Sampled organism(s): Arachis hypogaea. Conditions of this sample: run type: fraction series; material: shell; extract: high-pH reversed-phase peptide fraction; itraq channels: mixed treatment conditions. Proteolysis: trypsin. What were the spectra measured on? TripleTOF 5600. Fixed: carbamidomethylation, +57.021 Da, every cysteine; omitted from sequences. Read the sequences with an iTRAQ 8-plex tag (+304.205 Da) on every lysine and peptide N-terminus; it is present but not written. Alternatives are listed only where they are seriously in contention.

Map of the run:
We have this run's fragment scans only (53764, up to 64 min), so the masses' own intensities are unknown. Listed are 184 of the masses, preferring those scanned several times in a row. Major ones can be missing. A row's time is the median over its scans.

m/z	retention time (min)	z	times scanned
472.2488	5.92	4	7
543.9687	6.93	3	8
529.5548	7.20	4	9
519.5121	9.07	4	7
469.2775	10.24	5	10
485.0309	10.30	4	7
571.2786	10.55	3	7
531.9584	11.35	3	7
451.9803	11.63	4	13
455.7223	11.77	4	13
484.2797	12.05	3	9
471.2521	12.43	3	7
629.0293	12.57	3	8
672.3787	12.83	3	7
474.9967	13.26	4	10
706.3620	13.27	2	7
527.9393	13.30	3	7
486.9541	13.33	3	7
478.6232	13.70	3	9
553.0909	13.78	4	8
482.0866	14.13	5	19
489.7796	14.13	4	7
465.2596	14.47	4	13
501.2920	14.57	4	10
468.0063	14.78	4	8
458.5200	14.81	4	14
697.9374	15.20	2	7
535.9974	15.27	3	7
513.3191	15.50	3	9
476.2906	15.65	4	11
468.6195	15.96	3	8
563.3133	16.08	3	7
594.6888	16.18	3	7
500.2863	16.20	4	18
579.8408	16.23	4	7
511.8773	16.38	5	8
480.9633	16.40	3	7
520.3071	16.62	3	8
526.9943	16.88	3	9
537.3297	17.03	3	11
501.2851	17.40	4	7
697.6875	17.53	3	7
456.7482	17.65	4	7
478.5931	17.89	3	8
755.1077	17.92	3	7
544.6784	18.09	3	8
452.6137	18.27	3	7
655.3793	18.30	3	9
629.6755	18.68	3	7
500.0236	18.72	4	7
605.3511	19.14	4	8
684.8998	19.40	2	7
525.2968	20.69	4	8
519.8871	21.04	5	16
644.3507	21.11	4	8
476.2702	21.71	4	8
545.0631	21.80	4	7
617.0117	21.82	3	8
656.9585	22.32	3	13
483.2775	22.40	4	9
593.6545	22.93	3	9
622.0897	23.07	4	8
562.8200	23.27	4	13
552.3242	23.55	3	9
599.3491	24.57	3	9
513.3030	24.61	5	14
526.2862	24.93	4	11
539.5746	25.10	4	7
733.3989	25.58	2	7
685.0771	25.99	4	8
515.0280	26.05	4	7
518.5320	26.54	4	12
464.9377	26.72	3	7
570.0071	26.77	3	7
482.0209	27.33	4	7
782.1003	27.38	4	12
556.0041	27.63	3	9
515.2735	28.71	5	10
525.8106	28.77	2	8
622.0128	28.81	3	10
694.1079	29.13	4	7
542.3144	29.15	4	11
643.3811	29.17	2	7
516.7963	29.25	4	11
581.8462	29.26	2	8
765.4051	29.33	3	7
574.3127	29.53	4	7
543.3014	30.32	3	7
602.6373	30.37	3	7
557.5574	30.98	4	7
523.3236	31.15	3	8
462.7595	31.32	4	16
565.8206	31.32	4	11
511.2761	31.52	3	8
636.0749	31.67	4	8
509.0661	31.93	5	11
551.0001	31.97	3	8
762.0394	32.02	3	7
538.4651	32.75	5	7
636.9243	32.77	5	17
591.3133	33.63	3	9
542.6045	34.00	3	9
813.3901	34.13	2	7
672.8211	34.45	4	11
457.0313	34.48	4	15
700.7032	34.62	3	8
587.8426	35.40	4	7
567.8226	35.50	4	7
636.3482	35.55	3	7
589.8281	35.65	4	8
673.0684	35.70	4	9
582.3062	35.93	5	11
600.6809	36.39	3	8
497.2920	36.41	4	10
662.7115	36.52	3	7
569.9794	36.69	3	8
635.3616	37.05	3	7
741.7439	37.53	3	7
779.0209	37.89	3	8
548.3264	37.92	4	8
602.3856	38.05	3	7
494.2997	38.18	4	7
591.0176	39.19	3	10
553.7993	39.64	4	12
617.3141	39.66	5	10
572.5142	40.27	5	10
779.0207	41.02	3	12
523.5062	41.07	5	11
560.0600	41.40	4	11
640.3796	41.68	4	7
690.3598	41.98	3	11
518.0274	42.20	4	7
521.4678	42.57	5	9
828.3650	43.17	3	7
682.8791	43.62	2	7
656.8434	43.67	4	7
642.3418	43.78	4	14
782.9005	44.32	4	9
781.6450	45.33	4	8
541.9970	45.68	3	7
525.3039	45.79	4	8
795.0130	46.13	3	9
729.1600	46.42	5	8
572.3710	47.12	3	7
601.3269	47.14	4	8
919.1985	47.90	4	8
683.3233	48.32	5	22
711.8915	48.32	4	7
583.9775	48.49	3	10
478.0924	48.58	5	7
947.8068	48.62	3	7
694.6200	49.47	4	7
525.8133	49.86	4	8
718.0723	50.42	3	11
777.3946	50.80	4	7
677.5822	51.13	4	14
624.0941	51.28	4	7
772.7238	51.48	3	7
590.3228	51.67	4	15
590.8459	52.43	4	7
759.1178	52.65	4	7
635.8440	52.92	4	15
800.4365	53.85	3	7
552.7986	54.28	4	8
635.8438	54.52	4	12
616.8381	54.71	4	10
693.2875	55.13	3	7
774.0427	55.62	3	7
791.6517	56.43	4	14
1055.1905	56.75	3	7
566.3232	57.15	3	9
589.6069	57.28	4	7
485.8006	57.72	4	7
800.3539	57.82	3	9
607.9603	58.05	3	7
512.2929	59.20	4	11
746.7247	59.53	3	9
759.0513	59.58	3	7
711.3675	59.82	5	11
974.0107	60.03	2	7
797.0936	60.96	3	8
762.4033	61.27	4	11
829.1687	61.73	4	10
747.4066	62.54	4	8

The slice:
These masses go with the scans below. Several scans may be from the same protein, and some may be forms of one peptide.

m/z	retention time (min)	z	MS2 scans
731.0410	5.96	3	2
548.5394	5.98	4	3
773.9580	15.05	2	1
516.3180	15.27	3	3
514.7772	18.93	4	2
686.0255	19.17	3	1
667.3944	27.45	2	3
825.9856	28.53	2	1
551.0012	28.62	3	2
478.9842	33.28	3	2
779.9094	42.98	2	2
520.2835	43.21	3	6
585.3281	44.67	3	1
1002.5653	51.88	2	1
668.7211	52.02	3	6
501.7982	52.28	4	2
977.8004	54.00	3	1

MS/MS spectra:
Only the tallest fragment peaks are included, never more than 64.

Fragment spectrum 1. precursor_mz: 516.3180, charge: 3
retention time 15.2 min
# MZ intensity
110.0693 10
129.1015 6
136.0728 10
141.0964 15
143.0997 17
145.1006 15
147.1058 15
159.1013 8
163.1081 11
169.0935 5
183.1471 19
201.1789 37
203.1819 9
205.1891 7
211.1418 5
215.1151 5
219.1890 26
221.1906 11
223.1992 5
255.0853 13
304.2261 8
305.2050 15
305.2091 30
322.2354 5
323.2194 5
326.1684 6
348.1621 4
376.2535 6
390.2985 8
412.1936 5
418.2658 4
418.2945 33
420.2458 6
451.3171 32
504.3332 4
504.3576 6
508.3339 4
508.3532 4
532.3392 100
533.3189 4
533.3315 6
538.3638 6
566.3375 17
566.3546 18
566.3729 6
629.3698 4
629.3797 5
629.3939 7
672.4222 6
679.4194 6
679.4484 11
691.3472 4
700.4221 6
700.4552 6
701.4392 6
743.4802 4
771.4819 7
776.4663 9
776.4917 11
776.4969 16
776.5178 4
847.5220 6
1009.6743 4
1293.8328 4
Top hit: INPAAPLDK [99%]
Protein: Alcohol dehydrogenase 1 (Ahy_B08g094338, A0A444Y8L6)
Identified fragments: 451.3171 [y1]; 566.3375 [y2]; 679.4194 [y3]; 776.4917 [y4]; 847.5220 [y5]; 418.2945 [b1]; 532.3392 [b2]; 629.3939 [b3]; 700.4221 [b4]; 771.4819 [b5]; 390.2985 [a1]; 326.1684 [int(PLD)]

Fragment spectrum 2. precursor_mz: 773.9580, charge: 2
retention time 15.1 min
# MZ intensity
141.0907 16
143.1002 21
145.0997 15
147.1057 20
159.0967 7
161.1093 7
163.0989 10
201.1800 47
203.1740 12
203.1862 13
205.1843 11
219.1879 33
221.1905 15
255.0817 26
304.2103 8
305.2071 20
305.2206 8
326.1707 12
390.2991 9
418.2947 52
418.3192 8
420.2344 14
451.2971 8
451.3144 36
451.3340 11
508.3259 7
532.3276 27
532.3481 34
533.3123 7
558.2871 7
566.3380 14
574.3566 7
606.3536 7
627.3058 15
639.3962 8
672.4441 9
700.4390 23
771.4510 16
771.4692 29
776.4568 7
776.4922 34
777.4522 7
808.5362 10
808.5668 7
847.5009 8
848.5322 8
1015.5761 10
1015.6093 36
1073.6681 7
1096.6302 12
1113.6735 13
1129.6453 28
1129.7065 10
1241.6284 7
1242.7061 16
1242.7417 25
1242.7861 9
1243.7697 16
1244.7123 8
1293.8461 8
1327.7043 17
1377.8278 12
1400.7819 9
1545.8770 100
The same neutral mass as scan 1, at another charge and at about the same time. Shared peaks include that scan's b1, b2, b4, b5, y1, y2 and y4.
Top hit: INPAAPLDK [99%]
Protein: Alcohol dehydrogenase 1 (Ahy_B08g094338, A0A444Y8L6)
Identified fragments: 451.3144 [y1]; 566.3380 [y2]; 776.4922 [y4]; 1015.6093 [y7]; 1129.6453 [y8]; 418.2947 [b1]; 532.3481 [b2]; 700.4390 [b4]; 771.4692 [b5]; 1096.6302 [b8]; 390.2991 [a1]; 326.1707 [int(PLD)]

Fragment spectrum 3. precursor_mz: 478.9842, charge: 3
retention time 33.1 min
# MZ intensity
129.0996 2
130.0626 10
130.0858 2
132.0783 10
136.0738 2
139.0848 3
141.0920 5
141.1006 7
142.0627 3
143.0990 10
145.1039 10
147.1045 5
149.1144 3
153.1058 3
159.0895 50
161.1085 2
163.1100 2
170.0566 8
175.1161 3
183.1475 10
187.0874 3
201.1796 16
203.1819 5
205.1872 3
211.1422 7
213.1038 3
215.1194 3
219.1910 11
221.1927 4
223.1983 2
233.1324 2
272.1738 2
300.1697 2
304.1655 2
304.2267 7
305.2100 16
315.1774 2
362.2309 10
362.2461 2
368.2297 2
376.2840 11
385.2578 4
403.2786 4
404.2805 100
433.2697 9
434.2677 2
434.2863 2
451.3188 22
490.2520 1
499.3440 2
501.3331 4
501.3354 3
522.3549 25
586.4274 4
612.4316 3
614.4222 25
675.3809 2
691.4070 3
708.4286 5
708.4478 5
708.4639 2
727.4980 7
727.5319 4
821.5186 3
Top hit: VPILWAK [99%]
Protein: Tyrosinase copper-binding domain-containing protein (Ahy_B03g063269, A0A444ZWU6)
Identified fragments: 451.3188 [y1]; 522.3549 [y2]; 708.4286 [y3]; 821.5186 [y4]; 404.2805 [b1]; 501.3331 [b2]; 614.4222 [b3]; 727.4980 [b4]; 434.2863 [y1-NH3]; 691.4070 [y3-NH3]; 376.2840 [a1]; 586.4274 [a3]; 183.1475 [int(PI-CO)]; 211.1422 [int(PI)]; 272.1738 [int(LW-CO)]; 300.1697 [int(LW)]; 159.0895 [imm(W)]; 305.2100 [whole tag]

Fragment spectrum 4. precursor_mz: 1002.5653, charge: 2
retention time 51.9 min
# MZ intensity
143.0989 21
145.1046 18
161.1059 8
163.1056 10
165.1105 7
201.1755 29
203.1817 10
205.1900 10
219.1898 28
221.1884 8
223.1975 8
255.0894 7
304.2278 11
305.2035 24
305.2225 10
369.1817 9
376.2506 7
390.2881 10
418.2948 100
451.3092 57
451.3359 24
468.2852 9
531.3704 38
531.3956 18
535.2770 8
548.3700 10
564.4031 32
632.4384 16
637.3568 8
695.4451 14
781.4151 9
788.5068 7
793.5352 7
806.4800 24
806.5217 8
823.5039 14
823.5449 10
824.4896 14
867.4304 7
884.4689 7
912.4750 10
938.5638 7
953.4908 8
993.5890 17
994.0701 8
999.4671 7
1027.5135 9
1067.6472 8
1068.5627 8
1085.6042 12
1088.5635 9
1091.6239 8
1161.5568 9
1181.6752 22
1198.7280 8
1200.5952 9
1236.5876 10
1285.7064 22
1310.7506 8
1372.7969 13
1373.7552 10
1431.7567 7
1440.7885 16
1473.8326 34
Top hit: IITSSIFDQMLK [99%]
Protein: chitinase (Ahy_A01g003889, A0A445EU47)
Identified fragments: 451.3092 [y1]; 564.4031 [y2]; 695.4451 [y3]; 823.5039 [y4]; 1085.6042 [y6]; 1285.7064 [y8]; 418.2948 [b1]; 531.3704 [b2]; 632.4384 [b3]; 806.4800 [b5]; 1181.6752 [b8]; 1440.7885 [b10]; 1068.5627 [y6-NH3]; 993.5890 [p-H2O 2+]; 994.0701 [p-NH3 2+]

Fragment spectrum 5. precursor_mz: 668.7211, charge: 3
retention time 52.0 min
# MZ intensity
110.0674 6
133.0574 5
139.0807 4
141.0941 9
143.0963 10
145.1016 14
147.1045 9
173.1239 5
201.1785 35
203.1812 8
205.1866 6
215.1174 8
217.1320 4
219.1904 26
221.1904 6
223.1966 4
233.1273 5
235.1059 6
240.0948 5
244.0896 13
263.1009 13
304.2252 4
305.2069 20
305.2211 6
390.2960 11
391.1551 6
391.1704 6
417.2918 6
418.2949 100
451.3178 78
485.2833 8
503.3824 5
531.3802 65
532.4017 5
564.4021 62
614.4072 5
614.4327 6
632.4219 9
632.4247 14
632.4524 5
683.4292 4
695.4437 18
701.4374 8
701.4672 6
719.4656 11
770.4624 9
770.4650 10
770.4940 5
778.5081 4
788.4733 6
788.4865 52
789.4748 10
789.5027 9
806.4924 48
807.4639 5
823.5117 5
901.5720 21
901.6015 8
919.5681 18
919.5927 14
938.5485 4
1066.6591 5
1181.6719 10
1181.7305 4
Same neutral mass as scan 4, in a different charge state and at about the same time. The peaks in common include that scan's b2, b3, b5, b8, y1, y2, y3 and y4.
Top hit: IITSSIFDQMLK [99%]
Protein: chitinase (Ahy_A01g003889, A0A445EU47)
Identified fragments: 451.3178 [y1]; 564.4021 [y2]; 695.4437 [y3]; 823.5117 [y4]; 418.2949 [b1]; 531.3802 [b2]; 632.4247 [b3]; 719.4656 [b4]; 806.4924 [b5]; 919.5681 [b6]; 1066.6591 [b7]; 1181.6719 [b8]; 614.4072 [b3-H2O]; 701.4374 [b4-H2O]; 788.4865 [b5-H2O]; 901.5720 [b6-H2O]; 390.2960 [a1]; 503.3824 [a2]; 235.1059 [int(FD-CO)]; 263.1009 [int(FD)]

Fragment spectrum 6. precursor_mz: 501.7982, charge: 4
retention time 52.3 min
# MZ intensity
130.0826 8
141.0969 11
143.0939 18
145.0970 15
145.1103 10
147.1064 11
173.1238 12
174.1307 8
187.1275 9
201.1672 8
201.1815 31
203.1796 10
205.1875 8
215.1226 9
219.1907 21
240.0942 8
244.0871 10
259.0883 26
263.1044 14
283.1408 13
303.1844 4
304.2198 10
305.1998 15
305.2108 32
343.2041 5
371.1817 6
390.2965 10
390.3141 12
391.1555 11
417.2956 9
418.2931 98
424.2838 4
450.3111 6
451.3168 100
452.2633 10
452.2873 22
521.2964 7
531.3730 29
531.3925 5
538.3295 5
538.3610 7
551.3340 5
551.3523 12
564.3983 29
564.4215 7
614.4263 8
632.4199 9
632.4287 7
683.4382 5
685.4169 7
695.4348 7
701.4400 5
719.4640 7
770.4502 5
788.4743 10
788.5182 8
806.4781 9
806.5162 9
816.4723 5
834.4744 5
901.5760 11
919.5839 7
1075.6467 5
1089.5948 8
The same neutral mass as scan 5, in a different charge state and at about the same time. Shared peaks include scan 5's b2, b3, b4, b5, b6, y1, y2 and y3.
Top hit: IITSSIFDQMLK [99%]
Protein: chitinase (Ahy_A01g003889, A0A445EU47)
Identified fragments: 451.3168 [y1]; 564.3983 [y2]; 695.4348 [y3]; 418.2931 [b1]; 531.3730 [b2]; 632.4287 [b3]; 719.4640 [b4]; 806.4781 [b5]; 919.5839 [b6]; 614.4263 [b3-H2O]; 701.4400 [b4-H2O]; 788.4743 [b5-H2O]; 901.5760 [b6-H2O]; 390.2965 [a1]; 391.1555 [int(FDQ)]; 305.2108 [whole tag]

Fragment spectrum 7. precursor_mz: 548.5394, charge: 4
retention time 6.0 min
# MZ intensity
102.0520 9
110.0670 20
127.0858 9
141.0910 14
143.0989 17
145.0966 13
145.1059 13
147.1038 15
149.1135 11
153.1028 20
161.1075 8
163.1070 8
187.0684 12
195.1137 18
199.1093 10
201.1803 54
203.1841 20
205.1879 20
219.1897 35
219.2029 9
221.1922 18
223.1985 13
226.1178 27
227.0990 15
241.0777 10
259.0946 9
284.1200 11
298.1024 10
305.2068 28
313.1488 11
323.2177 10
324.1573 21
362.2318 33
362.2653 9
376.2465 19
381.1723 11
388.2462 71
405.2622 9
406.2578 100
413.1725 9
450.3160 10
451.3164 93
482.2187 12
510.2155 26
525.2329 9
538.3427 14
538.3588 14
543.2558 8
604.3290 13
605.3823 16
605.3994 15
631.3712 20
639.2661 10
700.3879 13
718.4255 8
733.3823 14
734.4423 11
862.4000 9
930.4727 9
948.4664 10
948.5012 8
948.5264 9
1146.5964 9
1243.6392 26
Top hit: TPQSETPPEGEEGPK [99%]
Protein: Lipocalin/cytosolic fatty-acid binding domain-containing protein (Ahy_B01g055214, A0A445AVM3)
Identified fragments: 451.3164 [y1]; 605.3994 [y3]; 734.4423 [y4]; 1146.5964 [y8]; 1243.6392 [y9]; 406.2578 [b1]; 631.3712 [b3]; 948.5012 [b6]; 700.3879 [b4-H2O]; 930.4727 [b6-H2O]; 313.1488 [int(PQS)]; 324.1573 [int(PPE)]; 639.2661 [int(PPEGEE)]

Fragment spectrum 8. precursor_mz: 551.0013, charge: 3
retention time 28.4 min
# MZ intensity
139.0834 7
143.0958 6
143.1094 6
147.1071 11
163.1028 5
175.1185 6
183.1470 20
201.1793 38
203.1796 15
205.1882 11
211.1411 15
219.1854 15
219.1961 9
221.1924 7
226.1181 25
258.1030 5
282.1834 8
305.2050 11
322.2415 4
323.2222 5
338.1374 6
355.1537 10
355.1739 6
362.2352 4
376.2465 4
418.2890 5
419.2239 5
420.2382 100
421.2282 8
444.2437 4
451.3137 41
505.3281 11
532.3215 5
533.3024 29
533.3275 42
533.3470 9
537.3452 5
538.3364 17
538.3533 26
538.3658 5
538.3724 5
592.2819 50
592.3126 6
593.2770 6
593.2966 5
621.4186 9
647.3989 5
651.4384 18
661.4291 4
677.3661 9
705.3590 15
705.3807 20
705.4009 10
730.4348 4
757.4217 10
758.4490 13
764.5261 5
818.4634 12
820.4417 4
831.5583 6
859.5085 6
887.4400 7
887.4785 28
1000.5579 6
Top hit: DLPQELLSK [99%]
Protein: allene-oxide cyclase (Ahy_B10g105960, A0A444X9B6)
Identified fragments: 451.3137 [y1]; 538.3533 [y2]; 651.4384 [y3]; 764.5261 [y4]; 420.2382 [b1]; 533.3275 [b2]; 758.4490 [b4]; 887.4785 [b5]; 1000.5579 [b6]; 505.3281 [a2]

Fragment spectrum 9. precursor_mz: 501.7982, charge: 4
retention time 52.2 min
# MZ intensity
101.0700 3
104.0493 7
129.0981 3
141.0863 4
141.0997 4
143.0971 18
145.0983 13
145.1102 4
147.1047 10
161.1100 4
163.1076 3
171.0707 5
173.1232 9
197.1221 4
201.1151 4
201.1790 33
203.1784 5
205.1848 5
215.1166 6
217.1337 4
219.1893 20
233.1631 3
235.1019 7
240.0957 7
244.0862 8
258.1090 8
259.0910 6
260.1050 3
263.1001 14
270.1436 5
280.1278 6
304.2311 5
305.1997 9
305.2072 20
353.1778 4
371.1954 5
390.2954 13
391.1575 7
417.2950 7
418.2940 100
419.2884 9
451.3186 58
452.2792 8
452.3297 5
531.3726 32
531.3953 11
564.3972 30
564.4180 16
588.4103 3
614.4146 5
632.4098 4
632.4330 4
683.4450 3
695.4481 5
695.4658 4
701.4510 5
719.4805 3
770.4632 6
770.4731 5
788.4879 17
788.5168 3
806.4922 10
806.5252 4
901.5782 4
The same precursor as scan 6 and at about the same time. Recurring here: that scan's b1, b2, b3, b5, y1, y2 and y3.
Top hit: IITSSIFDQMLK [99%]
Protein: chitinase (Ahy_A01g003889, A0A445EU47)
Identified fragments: 451.3186 [y1]; 564.3972 [y2]; 695.4481 [y3]; 418.2940 [b1]; 531.3726 [b2]; 632.4330 [b3]; 806.4922 [b5]; 614.4146 [b3-H2O]; 701.4510 [b4-H2O]; 788.4879 [b5-H2O]; 901.5782 [b6-H2O]; 390.2954 [a1]; 260.1050 [int(QM)]; 263.1001 [int(FD)]; 101.0700 [imm(Q)]

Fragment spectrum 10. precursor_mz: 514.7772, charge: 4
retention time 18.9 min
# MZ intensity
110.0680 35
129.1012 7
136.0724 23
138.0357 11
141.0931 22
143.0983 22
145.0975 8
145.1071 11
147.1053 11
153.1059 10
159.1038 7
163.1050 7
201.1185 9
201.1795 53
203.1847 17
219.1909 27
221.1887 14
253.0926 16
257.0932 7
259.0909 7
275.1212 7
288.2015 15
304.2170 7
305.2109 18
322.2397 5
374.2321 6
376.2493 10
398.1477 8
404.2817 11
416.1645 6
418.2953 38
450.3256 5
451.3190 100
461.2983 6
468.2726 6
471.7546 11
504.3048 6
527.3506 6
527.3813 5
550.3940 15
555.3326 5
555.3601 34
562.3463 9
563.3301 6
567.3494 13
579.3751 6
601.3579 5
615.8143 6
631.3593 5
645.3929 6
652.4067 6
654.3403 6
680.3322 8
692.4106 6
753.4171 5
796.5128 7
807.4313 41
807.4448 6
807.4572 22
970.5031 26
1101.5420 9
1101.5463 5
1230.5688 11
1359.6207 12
Top hit: LHHDYMEEFVK [99%]
Protein: UDP-glycosyltransferase (Ahy_A02g009889, A0A445EIG1)
Identified fragments: 451.3190 [y1]; 550.3940 [y2]; 418.2953 [b1]; 555.3601 [b2]; 692.4106 [b3]; 807.4448 [b4]; 970.5031 [b5]; 1101.5463 [b6]; 1230.5688 [b7]; 1359.6207 [b8]; 680.3322 [b8 2+]; 527.3506 [a2]; 305.2109 [whole tag]

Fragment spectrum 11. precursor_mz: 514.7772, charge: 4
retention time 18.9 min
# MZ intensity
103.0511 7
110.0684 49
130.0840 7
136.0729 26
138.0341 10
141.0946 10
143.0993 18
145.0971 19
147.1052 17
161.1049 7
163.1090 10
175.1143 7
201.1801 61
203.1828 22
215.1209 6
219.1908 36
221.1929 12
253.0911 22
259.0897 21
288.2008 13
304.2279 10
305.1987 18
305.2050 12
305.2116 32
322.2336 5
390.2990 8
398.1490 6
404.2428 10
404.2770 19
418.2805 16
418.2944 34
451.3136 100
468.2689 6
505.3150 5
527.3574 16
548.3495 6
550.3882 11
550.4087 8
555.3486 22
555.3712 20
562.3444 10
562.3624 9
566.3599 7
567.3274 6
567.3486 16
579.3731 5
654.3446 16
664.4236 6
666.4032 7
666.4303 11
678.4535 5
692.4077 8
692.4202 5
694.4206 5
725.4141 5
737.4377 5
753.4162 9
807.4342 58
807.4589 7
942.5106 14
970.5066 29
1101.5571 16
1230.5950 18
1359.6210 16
Same precursor as scan 10 and at about the same time. Shared peaks include scan 10's b3, b4, b5, b6, b7, b8, y1 and y2.
Top hit: LHHDYMEEFVK [99%]
Protein: UDP-glycosyltransferase (Ahy_A02g009889, A0A445EIG1)
Identified fragments: 451.3136 [y1]; 550.3882 [y2]; 418.2944 [b1]; 555.3486 [b2]; 692.4202 [b3]; 807.4342 [b4]; 970.5066 [b5]; 1101.5571 [b6]; 1230.5950 [b7]; 1359.6210 [b8]; 390.2990 [a1]; 527.3574 [a2]; 664.4236 [a3]; 942.5106 [a5]; 110.0684 [imm(H)]; 136.0729 [imm(Y)]; 305.2116 [whole tag]

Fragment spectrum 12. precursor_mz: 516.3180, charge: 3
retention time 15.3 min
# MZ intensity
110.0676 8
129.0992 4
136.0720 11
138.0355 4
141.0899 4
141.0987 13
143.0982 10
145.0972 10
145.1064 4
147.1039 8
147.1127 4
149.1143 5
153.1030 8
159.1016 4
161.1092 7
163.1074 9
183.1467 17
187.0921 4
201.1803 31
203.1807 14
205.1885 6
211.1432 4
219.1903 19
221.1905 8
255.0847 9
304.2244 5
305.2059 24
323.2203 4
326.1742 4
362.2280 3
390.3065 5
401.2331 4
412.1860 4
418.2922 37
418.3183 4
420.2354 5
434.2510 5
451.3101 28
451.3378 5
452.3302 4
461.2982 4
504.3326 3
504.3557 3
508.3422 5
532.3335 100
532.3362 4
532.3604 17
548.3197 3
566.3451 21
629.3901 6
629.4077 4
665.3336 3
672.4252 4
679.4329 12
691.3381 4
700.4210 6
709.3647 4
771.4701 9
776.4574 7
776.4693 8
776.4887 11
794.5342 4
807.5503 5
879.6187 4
The same precursor as scan 1 and at about the same time. The peaks in common include that scan's b2, b3, b4, b5, y1, y2, y3 and y4.
Top hit: INPAAPLDK [99%]
Protein: Alcohol dehydrogenase 1 (Ahy_B08g094338, A0A444Y8L6)
Identified fragments: 451.3101 [y1]; 566.3451 [y2]; 679.4329 [y3]; 776.4887 [y4]; 418.2922 [b1]; 532.3362 [b2]; 629.3901 [b3]; 700.4210 [b4]; 771.4701 [b5]; 390.3065 [a1]

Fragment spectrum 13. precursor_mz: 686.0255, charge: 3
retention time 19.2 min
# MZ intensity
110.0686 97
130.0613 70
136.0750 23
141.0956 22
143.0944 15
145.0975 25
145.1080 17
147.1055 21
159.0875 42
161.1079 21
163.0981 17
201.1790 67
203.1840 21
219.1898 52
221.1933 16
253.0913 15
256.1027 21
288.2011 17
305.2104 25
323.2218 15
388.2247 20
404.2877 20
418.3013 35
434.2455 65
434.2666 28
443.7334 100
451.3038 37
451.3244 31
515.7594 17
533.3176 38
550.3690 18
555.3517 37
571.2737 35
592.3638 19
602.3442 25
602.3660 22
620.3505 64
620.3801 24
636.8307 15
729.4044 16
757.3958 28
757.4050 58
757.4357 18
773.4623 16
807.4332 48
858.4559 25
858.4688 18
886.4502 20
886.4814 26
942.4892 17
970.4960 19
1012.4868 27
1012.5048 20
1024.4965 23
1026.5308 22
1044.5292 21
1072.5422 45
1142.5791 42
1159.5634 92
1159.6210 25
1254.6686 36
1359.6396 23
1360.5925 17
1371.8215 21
Same neutral mass as scan 10, in a different charge state and at about the same time. The peaks in common include that scan's b1, b2, b4, b5, b8 and y1.
Top hit: LHHDYMEEFVK [99%]
Protein: UDP-glycosyltransferase (Ahy_A02g009889, A0A445EIG1)
Identified fragments: 451.3244 [y1]; 418.3013 [b1]; 555.3517 [b2]; 807.4332 [b4]; 970.4960 [b5]; 1359.6396 [b8]; 110.0686 [imm(H)]; 136.0750 [imm(Y)]; 305.2104 [whole tag]

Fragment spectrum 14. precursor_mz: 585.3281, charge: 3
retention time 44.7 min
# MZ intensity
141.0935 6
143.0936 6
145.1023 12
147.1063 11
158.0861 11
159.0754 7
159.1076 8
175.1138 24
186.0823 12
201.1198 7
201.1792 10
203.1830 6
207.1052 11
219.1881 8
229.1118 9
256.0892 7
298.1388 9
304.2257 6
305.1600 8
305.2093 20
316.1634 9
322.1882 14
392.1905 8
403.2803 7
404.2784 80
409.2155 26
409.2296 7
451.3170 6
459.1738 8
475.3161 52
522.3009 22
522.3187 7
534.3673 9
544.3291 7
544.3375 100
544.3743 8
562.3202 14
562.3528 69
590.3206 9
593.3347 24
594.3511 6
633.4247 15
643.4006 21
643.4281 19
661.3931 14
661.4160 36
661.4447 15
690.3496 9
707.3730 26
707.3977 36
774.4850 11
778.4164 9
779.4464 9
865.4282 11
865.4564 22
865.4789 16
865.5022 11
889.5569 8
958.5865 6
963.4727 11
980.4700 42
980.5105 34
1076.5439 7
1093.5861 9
Top hit: VASVIDSANALSFR [99%]
Protein: UDP-glycosyltransferase (Ahy_A02g009889, A0A445EIG1)
Identified fragments: 322.1882 [y2]; 409.2155 [y3]; 522.3009 [y4]; 593.3347 [y5]; 707.3730 [y6]; 778.4164 [y7]; 865.4564 [y8]; 980.4700 [y9]; 404.2784 [b1]; 475.3161 [b2]; 562.3528 [b3]; 661.4160 [b4]; 774.4850 [b5]; 305.1600 [y2-NH3]; 392.1905 [y3-NH3]; 690.3496 [y6-NH3]; 1076.5439 [y10-NH3]; 544.3375 [b3-H2O]; 643.4006 [b4-H2O]; 633.4247 [a4]; 159.0754 [int(AS)]; 305.2093 [whole tag]

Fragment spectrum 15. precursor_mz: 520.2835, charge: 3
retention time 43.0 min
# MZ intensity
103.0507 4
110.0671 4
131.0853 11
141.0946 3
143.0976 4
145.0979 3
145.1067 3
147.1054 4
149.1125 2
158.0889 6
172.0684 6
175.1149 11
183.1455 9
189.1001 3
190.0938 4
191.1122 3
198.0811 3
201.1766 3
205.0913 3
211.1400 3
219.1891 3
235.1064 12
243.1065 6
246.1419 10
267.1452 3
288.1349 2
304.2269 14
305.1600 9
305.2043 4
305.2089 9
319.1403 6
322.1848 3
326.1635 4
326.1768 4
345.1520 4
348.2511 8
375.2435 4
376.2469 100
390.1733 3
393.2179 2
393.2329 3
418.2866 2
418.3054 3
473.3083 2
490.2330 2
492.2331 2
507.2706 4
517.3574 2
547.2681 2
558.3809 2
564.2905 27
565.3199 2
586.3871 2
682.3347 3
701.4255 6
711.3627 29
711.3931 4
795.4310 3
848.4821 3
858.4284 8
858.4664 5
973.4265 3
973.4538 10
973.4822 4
Top hit: APLN(+0.98)FFGNAFR [99%]
Protein: Tyrosinase copper-binding domain-containing protein (Ahy_B03g063269, A0A444ZWU6)
Identified fragments: 322.1848 [y2]; 393.2179 [y3]; 507.2706 [y4]; 564.2905 [y5]; 711.3627 [y6]; 858.4284 [y7]; 973.4538 [y8]; 376.2469 [b1]; 473.3083 [b2]; 586.3871 [b3]; 701.4255 [b4]; 848.4821 [b5]; 305.1600 [y2-NH3]; 490.2330 [y4-NH3]; 547.2681 [y5-NH3]; 348.2511 [a1]; 558.3809 [a3]; 319.1403 [int(FGN)]

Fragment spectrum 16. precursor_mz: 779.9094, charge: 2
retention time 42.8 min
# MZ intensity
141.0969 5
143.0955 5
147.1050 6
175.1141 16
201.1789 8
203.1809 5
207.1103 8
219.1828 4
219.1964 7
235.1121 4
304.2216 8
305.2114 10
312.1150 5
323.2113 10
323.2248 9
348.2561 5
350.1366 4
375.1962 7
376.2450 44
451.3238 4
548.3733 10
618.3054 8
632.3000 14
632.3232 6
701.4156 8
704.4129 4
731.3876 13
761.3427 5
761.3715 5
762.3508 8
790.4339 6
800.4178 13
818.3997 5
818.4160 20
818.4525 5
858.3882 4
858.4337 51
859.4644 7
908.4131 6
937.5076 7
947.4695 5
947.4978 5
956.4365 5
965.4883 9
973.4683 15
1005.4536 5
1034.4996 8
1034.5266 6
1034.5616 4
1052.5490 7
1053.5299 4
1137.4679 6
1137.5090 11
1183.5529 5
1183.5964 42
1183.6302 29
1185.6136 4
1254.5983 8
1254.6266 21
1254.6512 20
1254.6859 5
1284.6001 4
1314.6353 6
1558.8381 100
Top hit: APLN(+0.98)FFGNAFR [35%]; alternatively none of these [65%]
Protein: Tyrosinase copper-binding domain-containing protein (Ahy_B03g063269, A0A444ZWU6), if the peptide is right
Identified fragments: 858.4337 [y7]; 973.4683 [y8]; 1183.5964 [y10]; 376.2450 [b1]; 701.4156 [b4]; 956.4365 [y8-NH3]; 1034.5616 [b7-H2O]; 348.2561 [a1]; 1558.8381 [p]

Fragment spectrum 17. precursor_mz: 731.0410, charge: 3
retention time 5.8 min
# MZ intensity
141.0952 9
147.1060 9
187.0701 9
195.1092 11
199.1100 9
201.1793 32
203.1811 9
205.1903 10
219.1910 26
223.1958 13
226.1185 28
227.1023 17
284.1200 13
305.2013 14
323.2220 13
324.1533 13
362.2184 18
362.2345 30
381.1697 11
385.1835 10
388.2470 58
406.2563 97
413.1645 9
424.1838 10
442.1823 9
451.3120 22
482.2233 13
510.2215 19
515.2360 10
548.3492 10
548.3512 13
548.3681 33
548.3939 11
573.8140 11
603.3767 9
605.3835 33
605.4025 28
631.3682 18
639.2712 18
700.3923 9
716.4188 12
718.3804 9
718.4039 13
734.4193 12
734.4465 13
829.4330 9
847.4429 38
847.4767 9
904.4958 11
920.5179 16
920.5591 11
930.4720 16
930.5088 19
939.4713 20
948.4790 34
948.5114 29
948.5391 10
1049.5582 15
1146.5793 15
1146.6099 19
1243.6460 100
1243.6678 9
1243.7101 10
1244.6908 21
Same neutral mass as scan 7, in a different charge state and at about the same time. Shared peaks include that scan's b1, b3, y1, y4, y8 and y9.
Top hit: TPQSETPPEGEEGPK [99%]
Protein: Lipocalin/cytosolic fatty-acid binding domain-containing protein (Ahy_B01g055214, A0A445AVM3)
Identified fragments: 451.3120 [y1]; 548.3681 [y2]; 605.3835 [y3]; 734.4465 [y4]; 1049.5582 [y7]; 1146.5793 [y8]; 1243.6460 [y9]; 406.2563 [b1]; 631.3682 [b3]; 718.4039 [b4]; 847.4429 [b5]; 948.4790 [b6]; 716.4188 [y4-H2O]; 700.3923 [b4-H2O]; 829.4330 [b5-H2O]; 930.4720 [b6-H2O]; 603.3767 [a3]; 187.0701 [int(EG)]; 226.1185 [int(PQ)]; 227.1023 [int(PE)]; 284.1200 [int(PEG)]; 324.1533 [int(PPE)]; 413.1645 [int(PEGE)]

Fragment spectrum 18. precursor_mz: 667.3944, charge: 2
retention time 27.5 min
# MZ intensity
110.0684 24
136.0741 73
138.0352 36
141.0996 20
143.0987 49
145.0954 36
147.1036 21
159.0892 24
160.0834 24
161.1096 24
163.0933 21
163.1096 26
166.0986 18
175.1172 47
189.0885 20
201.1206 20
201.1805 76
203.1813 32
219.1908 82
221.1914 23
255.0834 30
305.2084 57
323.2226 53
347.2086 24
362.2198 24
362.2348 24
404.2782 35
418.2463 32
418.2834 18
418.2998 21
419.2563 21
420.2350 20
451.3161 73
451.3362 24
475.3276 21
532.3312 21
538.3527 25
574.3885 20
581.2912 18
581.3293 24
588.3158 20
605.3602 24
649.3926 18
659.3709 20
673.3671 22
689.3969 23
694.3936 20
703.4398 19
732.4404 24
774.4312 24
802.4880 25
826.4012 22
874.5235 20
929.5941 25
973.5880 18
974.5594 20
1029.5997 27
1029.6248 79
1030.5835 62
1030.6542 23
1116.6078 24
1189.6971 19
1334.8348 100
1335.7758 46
Top hit: GGRNLLFPR [50%]; alternatively none of these [50%]
Protein: Alcohol dehydrogenase 1 (Ahy_B08g094338, A0A444Y8L6), if the peptide is right
Identified fragments: 175.1172 [y1]; 532.3312 [y4]; 362.2348 [b1]; 419.2563 [b2]; 689.3969 [b4]; 802.4880 [b5]

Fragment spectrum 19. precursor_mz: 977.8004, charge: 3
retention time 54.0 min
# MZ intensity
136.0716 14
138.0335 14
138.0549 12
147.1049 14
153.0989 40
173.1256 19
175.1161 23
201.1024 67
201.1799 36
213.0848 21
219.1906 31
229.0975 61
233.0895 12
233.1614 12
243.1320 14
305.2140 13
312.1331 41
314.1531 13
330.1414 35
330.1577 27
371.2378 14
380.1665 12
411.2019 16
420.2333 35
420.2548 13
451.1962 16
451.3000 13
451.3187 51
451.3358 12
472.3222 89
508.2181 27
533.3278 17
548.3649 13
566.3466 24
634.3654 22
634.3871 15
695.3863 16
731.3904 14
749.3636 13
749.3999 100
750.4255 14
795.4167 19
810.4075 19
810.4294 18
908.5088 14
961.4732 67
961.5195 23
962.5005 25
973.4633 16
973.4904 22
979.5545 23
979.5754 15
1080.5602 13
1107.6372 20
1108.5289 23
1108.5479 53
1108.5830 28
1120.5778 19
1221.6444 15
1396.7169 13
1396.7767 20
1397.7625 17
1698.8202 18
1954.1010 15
Top hit: DITDPDFLESNFLFYDEN(+0.98)K [99%]
Protein: Tyrosinase copper-binding domain-containing protein (Ahy_B03g063269, A0A444ZWU6)
Identified fragments: 451.3187 [y1]; 566.3466 [y2]; 695.3863 [y3]; 810.4075 [y4]; 973.4904 [y5]; 420.2333 [b1]; 533.3278 [b2]; 634.3654 [b3]; 749.3999 [b4]; 961.4732 [b6]; 1108.5479 [b7]; 1221.6444 [b8]; 1698.8202 [b12]; 731.3904 [b4-H2O]; 1080.5602 [a7]; 305.2140 [whole tag]

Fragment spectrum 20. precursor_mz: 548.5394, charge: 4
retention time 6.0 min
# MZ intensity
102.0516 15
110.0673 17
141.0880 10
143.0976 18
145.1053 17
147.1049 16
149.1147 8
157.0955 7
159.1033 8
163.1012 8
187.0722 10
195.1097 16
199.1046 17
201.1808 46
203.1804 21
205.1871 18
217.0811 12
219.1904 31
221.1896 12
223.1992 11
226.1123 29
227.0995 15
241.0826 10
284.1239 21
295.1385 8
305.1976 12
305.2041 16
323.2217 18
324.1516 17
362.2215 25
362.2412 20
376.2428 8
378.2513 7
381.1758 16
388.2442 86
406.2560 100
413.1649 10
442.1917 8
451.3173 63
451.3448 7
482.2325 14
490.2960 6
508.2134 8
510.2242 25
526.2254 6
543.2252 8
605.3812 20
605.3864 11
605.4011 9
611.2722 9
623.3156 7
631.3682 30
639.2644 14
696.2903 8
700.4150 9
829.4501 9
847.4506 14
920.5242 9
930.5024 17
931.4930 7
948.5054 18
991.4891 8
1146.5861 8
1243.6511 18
Same precursor as scan 7 and at about the same time. Recurring here: that scan's b1, b3, b6, y1, y3, y8 and y9.
Top hit: TPQSETPPEGEEGPK [99%]
Protein: Lipocalin/cytosolic fatty-acid binding domain-containing protein (Ahy_B01g055214, A0A445AVM3)
Identified fragments: 451.3173 [y1]; 605.3864 [y3]; 1146.5861 [y8]; 1243.6511 [y9]; 406.2560 [b1]; 631.3682 [b3]; 847.4506 [b5]; 948.5054 [b6]; 829.4501 [b5-H2O]; 284.1239 [int(PEG)]; 324.1516 [int(PPE)]; 381.1758 [int(PPEG)]; 413.1649 [int(PEGE)]; 442.1917 [int(PQSE)]; 639.2644 [int(PPEGEE)]

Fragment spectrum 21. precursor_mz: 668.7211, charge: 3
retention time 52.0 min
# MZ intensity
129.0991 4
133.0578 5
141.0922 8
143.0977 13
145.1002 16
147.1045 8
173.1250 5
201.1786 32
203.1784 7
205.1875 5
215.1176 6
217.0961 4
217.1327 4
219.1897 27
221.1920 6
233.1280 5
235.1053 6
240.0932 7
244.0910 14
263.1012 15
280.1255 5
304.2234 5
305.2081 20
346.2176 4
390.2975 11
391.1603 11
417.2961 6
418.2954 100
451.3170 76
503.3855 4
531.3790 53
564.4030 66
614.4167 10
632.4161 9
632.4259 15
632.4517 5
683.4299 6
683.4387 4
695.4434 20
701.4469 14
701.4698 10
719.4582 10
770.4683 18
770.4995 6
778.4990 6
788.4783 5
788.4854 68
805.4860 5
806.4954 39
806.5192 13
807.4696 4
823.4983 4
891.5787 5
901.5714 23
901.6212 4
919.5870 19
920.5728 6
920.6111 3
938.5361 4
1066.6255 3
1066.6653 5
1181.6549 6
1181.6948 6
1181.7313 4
The same precursor as scan 5 and at about the same time. The peaks in common include scan 5's b4, b5, b6, b8, y1, y2, y3 and y4.
Top hit: IITSSIFDQMLK [99%]
Protein: chitinase (Ahy_A01g003889, A0A445EU47)
Identified fragments: 451.3170 [y1]; 564.4030 [y2]; 695.4434 [y3]; 823.4983 [y4]; 938.5361 [y5]; 418.2954 [b1]; 531.3790 [b2]; 632.4259 [b3]; 719.4582 [b4]; 806.4954 [b5]; 919.5870 [b6]; 1066.6255 [b7]; 1181.6549 [b8]; 805.4860 [y4-H2O]; 614.4167 [b3-H2O]; 701.4469 [b4-H2O]; 788.4854 [b5-H2O]; 901.5714 [b6-H2O]; 390.2975 [a1]; 503.3855 [a2]; 778.4990 [a5]; 891.5787 [a6]; 235.1053 [int(FD-CO)]; 244.0910 [int(DQ)]; 263.1012 [int(FD)]; 391.1603 [int(FDQ)]

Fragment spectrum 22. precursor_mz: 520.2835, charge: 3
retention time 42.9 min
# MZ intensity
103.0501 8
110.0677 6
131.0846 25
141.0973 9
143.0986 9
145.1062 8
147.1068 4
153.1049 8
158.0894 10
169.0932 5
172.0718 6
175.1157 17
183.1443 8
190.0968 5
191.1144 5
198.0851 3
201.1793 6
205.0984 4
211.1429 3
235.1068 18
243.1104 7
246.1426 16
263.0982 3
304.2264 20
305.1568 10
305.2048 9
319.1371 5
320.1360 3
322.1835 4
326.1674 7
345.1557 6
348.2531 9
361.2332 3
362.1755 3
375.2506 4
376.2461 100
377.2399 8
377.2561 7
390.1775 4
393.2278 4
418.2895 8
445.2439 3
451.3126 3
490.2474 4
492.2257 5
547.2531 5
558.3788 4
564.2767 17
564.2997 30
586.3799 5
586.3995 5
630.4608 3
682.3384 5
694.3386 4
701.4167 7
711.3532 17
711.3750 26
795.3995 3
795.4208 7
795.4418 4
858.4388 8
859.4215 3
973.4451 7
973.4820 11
The same precursor as scan 15 and at about the same time. Recurring here: that scan's b3, b4, y2, y3, y5, y6, y7 and y8.
Top hit: APLN(+0.98)FFGNAFR [90%]; alternatively APLNFFGNAFR at M+1 [5%]
Protein: Tyrosinase copper-binding domain-containing protein (Ahy_B03g063269, A0A444ZWU6)
Identified fragments, taking the likeliest candidate: 175.1157 [y1]; 322.1835 [y2]; 393.2278 [y3]; 564.2997 [y5]; 711.3532 [y6]; 858.4388 [y7]; 973.4451 [y8]; 376.2461 [b1]; 586.3799 [b3]; 701.4167 [b4]; 158.0894 [y1-NH3]; 305.1568 [y2-NH3]; 490.2474 [y4-NH3]; 547.2531 [y5-NH3]; 694.3386 [y6-NH3]; 348.2531 [a1]; 558.3788 [a3]; 172.0718 [int(GN)]; 211.1429 [int(PL)]; 319.1371 [int(FGN)]; 326.1674 [int(PLN(+0.98))]; 390.1775 [int(FGNA)]

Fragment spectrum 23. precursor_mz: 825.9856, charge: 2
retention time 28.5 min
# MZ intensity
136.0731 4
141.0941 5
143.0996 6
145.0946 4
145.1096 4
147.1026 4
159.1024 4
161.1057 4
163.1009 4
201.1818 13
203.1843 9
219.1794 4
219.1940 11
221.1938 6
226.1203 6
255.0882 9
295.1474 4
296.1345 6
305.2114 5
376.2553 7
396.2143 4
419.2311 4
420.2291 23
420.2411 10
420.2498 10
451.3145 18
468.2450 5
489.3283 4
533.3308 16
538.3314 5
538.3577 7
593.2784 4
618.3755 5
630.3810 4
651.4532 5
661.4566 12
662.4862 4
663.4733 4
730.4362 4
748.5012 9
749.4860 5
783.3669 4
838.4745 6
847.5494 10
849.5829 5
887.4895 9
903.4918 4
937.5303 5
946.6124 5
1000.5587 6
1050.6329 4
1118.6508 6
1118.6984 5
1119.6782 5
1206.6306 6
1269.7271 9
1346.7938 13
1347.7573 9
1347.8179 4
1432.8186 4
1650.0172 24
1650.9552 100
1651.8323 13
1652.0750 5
Same neutral mass as scan 8, at another charge and at about the same time. Recurring here: scan 8's b1, b2, b5, b6, y1 and y2.
Top hit: DLPQELLSK [85%]; alternatively none of these [15%]
Protein: allene-oxide cyclase (Ahy_B10g105960, A0A444X9B6)
Identified fragments: 451.3145 [y1]; 538.3577 [y2]; 1118.6508 [y7]; 420.2411 [b1]; 533.3308 [b2]; 630.3810 [b3]; 887.4895 [b5]; 1000.5587 [b6]

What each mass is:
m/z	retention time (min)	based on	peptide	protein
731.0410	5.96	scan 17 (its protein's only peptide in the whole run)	TPQSETPPEGEEGPK	Lipocalin/cytosolic fatty-acid binding domain-containing protein (A0A445AVM3) (rests on one peptide)
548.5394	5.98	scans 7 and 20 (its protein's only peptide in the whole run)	TPQSETPPEGEEGPK	Lipocalin/cytosolic fatty-acid binding domain-containing protein (A0A445AVM3) (rests on one peptide)
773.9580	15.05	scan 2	INPAAPLDK	Alcohol dehydrogenase 1 (A0A444Y8L6)
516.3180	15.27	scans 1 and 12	INPAAPLDK	Alcohol dehydrogenase 1 (A0A444Y8L6)
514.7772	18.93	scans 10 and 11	LHHDYMEEFVK	UDP-glycosyltransferase (A0A445EIG1)
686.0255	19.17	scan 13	LHHDYMEEFVK	UDP-glycosyltransferase (A0A445EIG1)
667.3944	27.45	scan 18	GGRNLLFPR (only a guess)	Alcohol dehydrogenase 1 (A0A444Y8L6), if the peptide is right
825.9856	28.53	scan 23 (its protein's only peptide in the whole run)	DLPQELLSK	allene-oxide cyclase (A0A444X9B6) (rests on one peptide)
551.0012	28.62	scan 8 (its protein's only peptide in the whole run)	DLPQELLSK	allene-oxide cyclase (A0A444X9B6) (rests on one peptide)
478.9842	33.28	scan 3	VPILWAK	Tyrosinase copper-binding domain-containing protein (A0A444ZWU6)
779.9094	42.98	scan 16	APLN(+0.98)FFGNAFR (only a guess)	Tyrosinase copper-binding domain-containing protein (A0A444ZWU6), if the peptide is right
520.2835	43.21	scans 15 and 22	APLN(+0.98)FFGNAFR	Tyrosinase copper-binding domain-containing protein (A0A444ZWU6)
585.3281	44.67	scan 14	VASVIDSANALSFR	UDP-glycosyltransferase (A0A445EIG1)
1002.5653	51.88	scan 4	IITSSIFDQMLK	chitinase (A0A445EU47)
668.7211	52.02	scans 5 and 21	IITSSIFDQMLK	chitinase (A0A445EU47)
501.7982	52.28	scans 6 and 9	IITSSIFDQMLK	chitinase (A0A445EU47)
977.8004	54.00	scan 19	DITDPDFLESNFLFYDEN(+0.98)K	Tyrosinase copper-binding domain-containing protein (A0A444ZWU6)

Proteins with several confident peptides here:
- Scans 3, 15, 19 and 22: 3 peptides of Tyrosinase copper-binding domain-containing protein (Ahy_B03g063269, A0A444ZWU6). These scans cover residues 288-298, 368-386 and 409-415 of its 571 residues. Scan 16 may belong here too.
- Scans 10, 11, 13 and 14: 2 peptides of UDP-glycosyltransferase (Ahy_A02g009889, A0A445EIG1). These scans cover residues 206-219 and 313-323 of its 350 residues.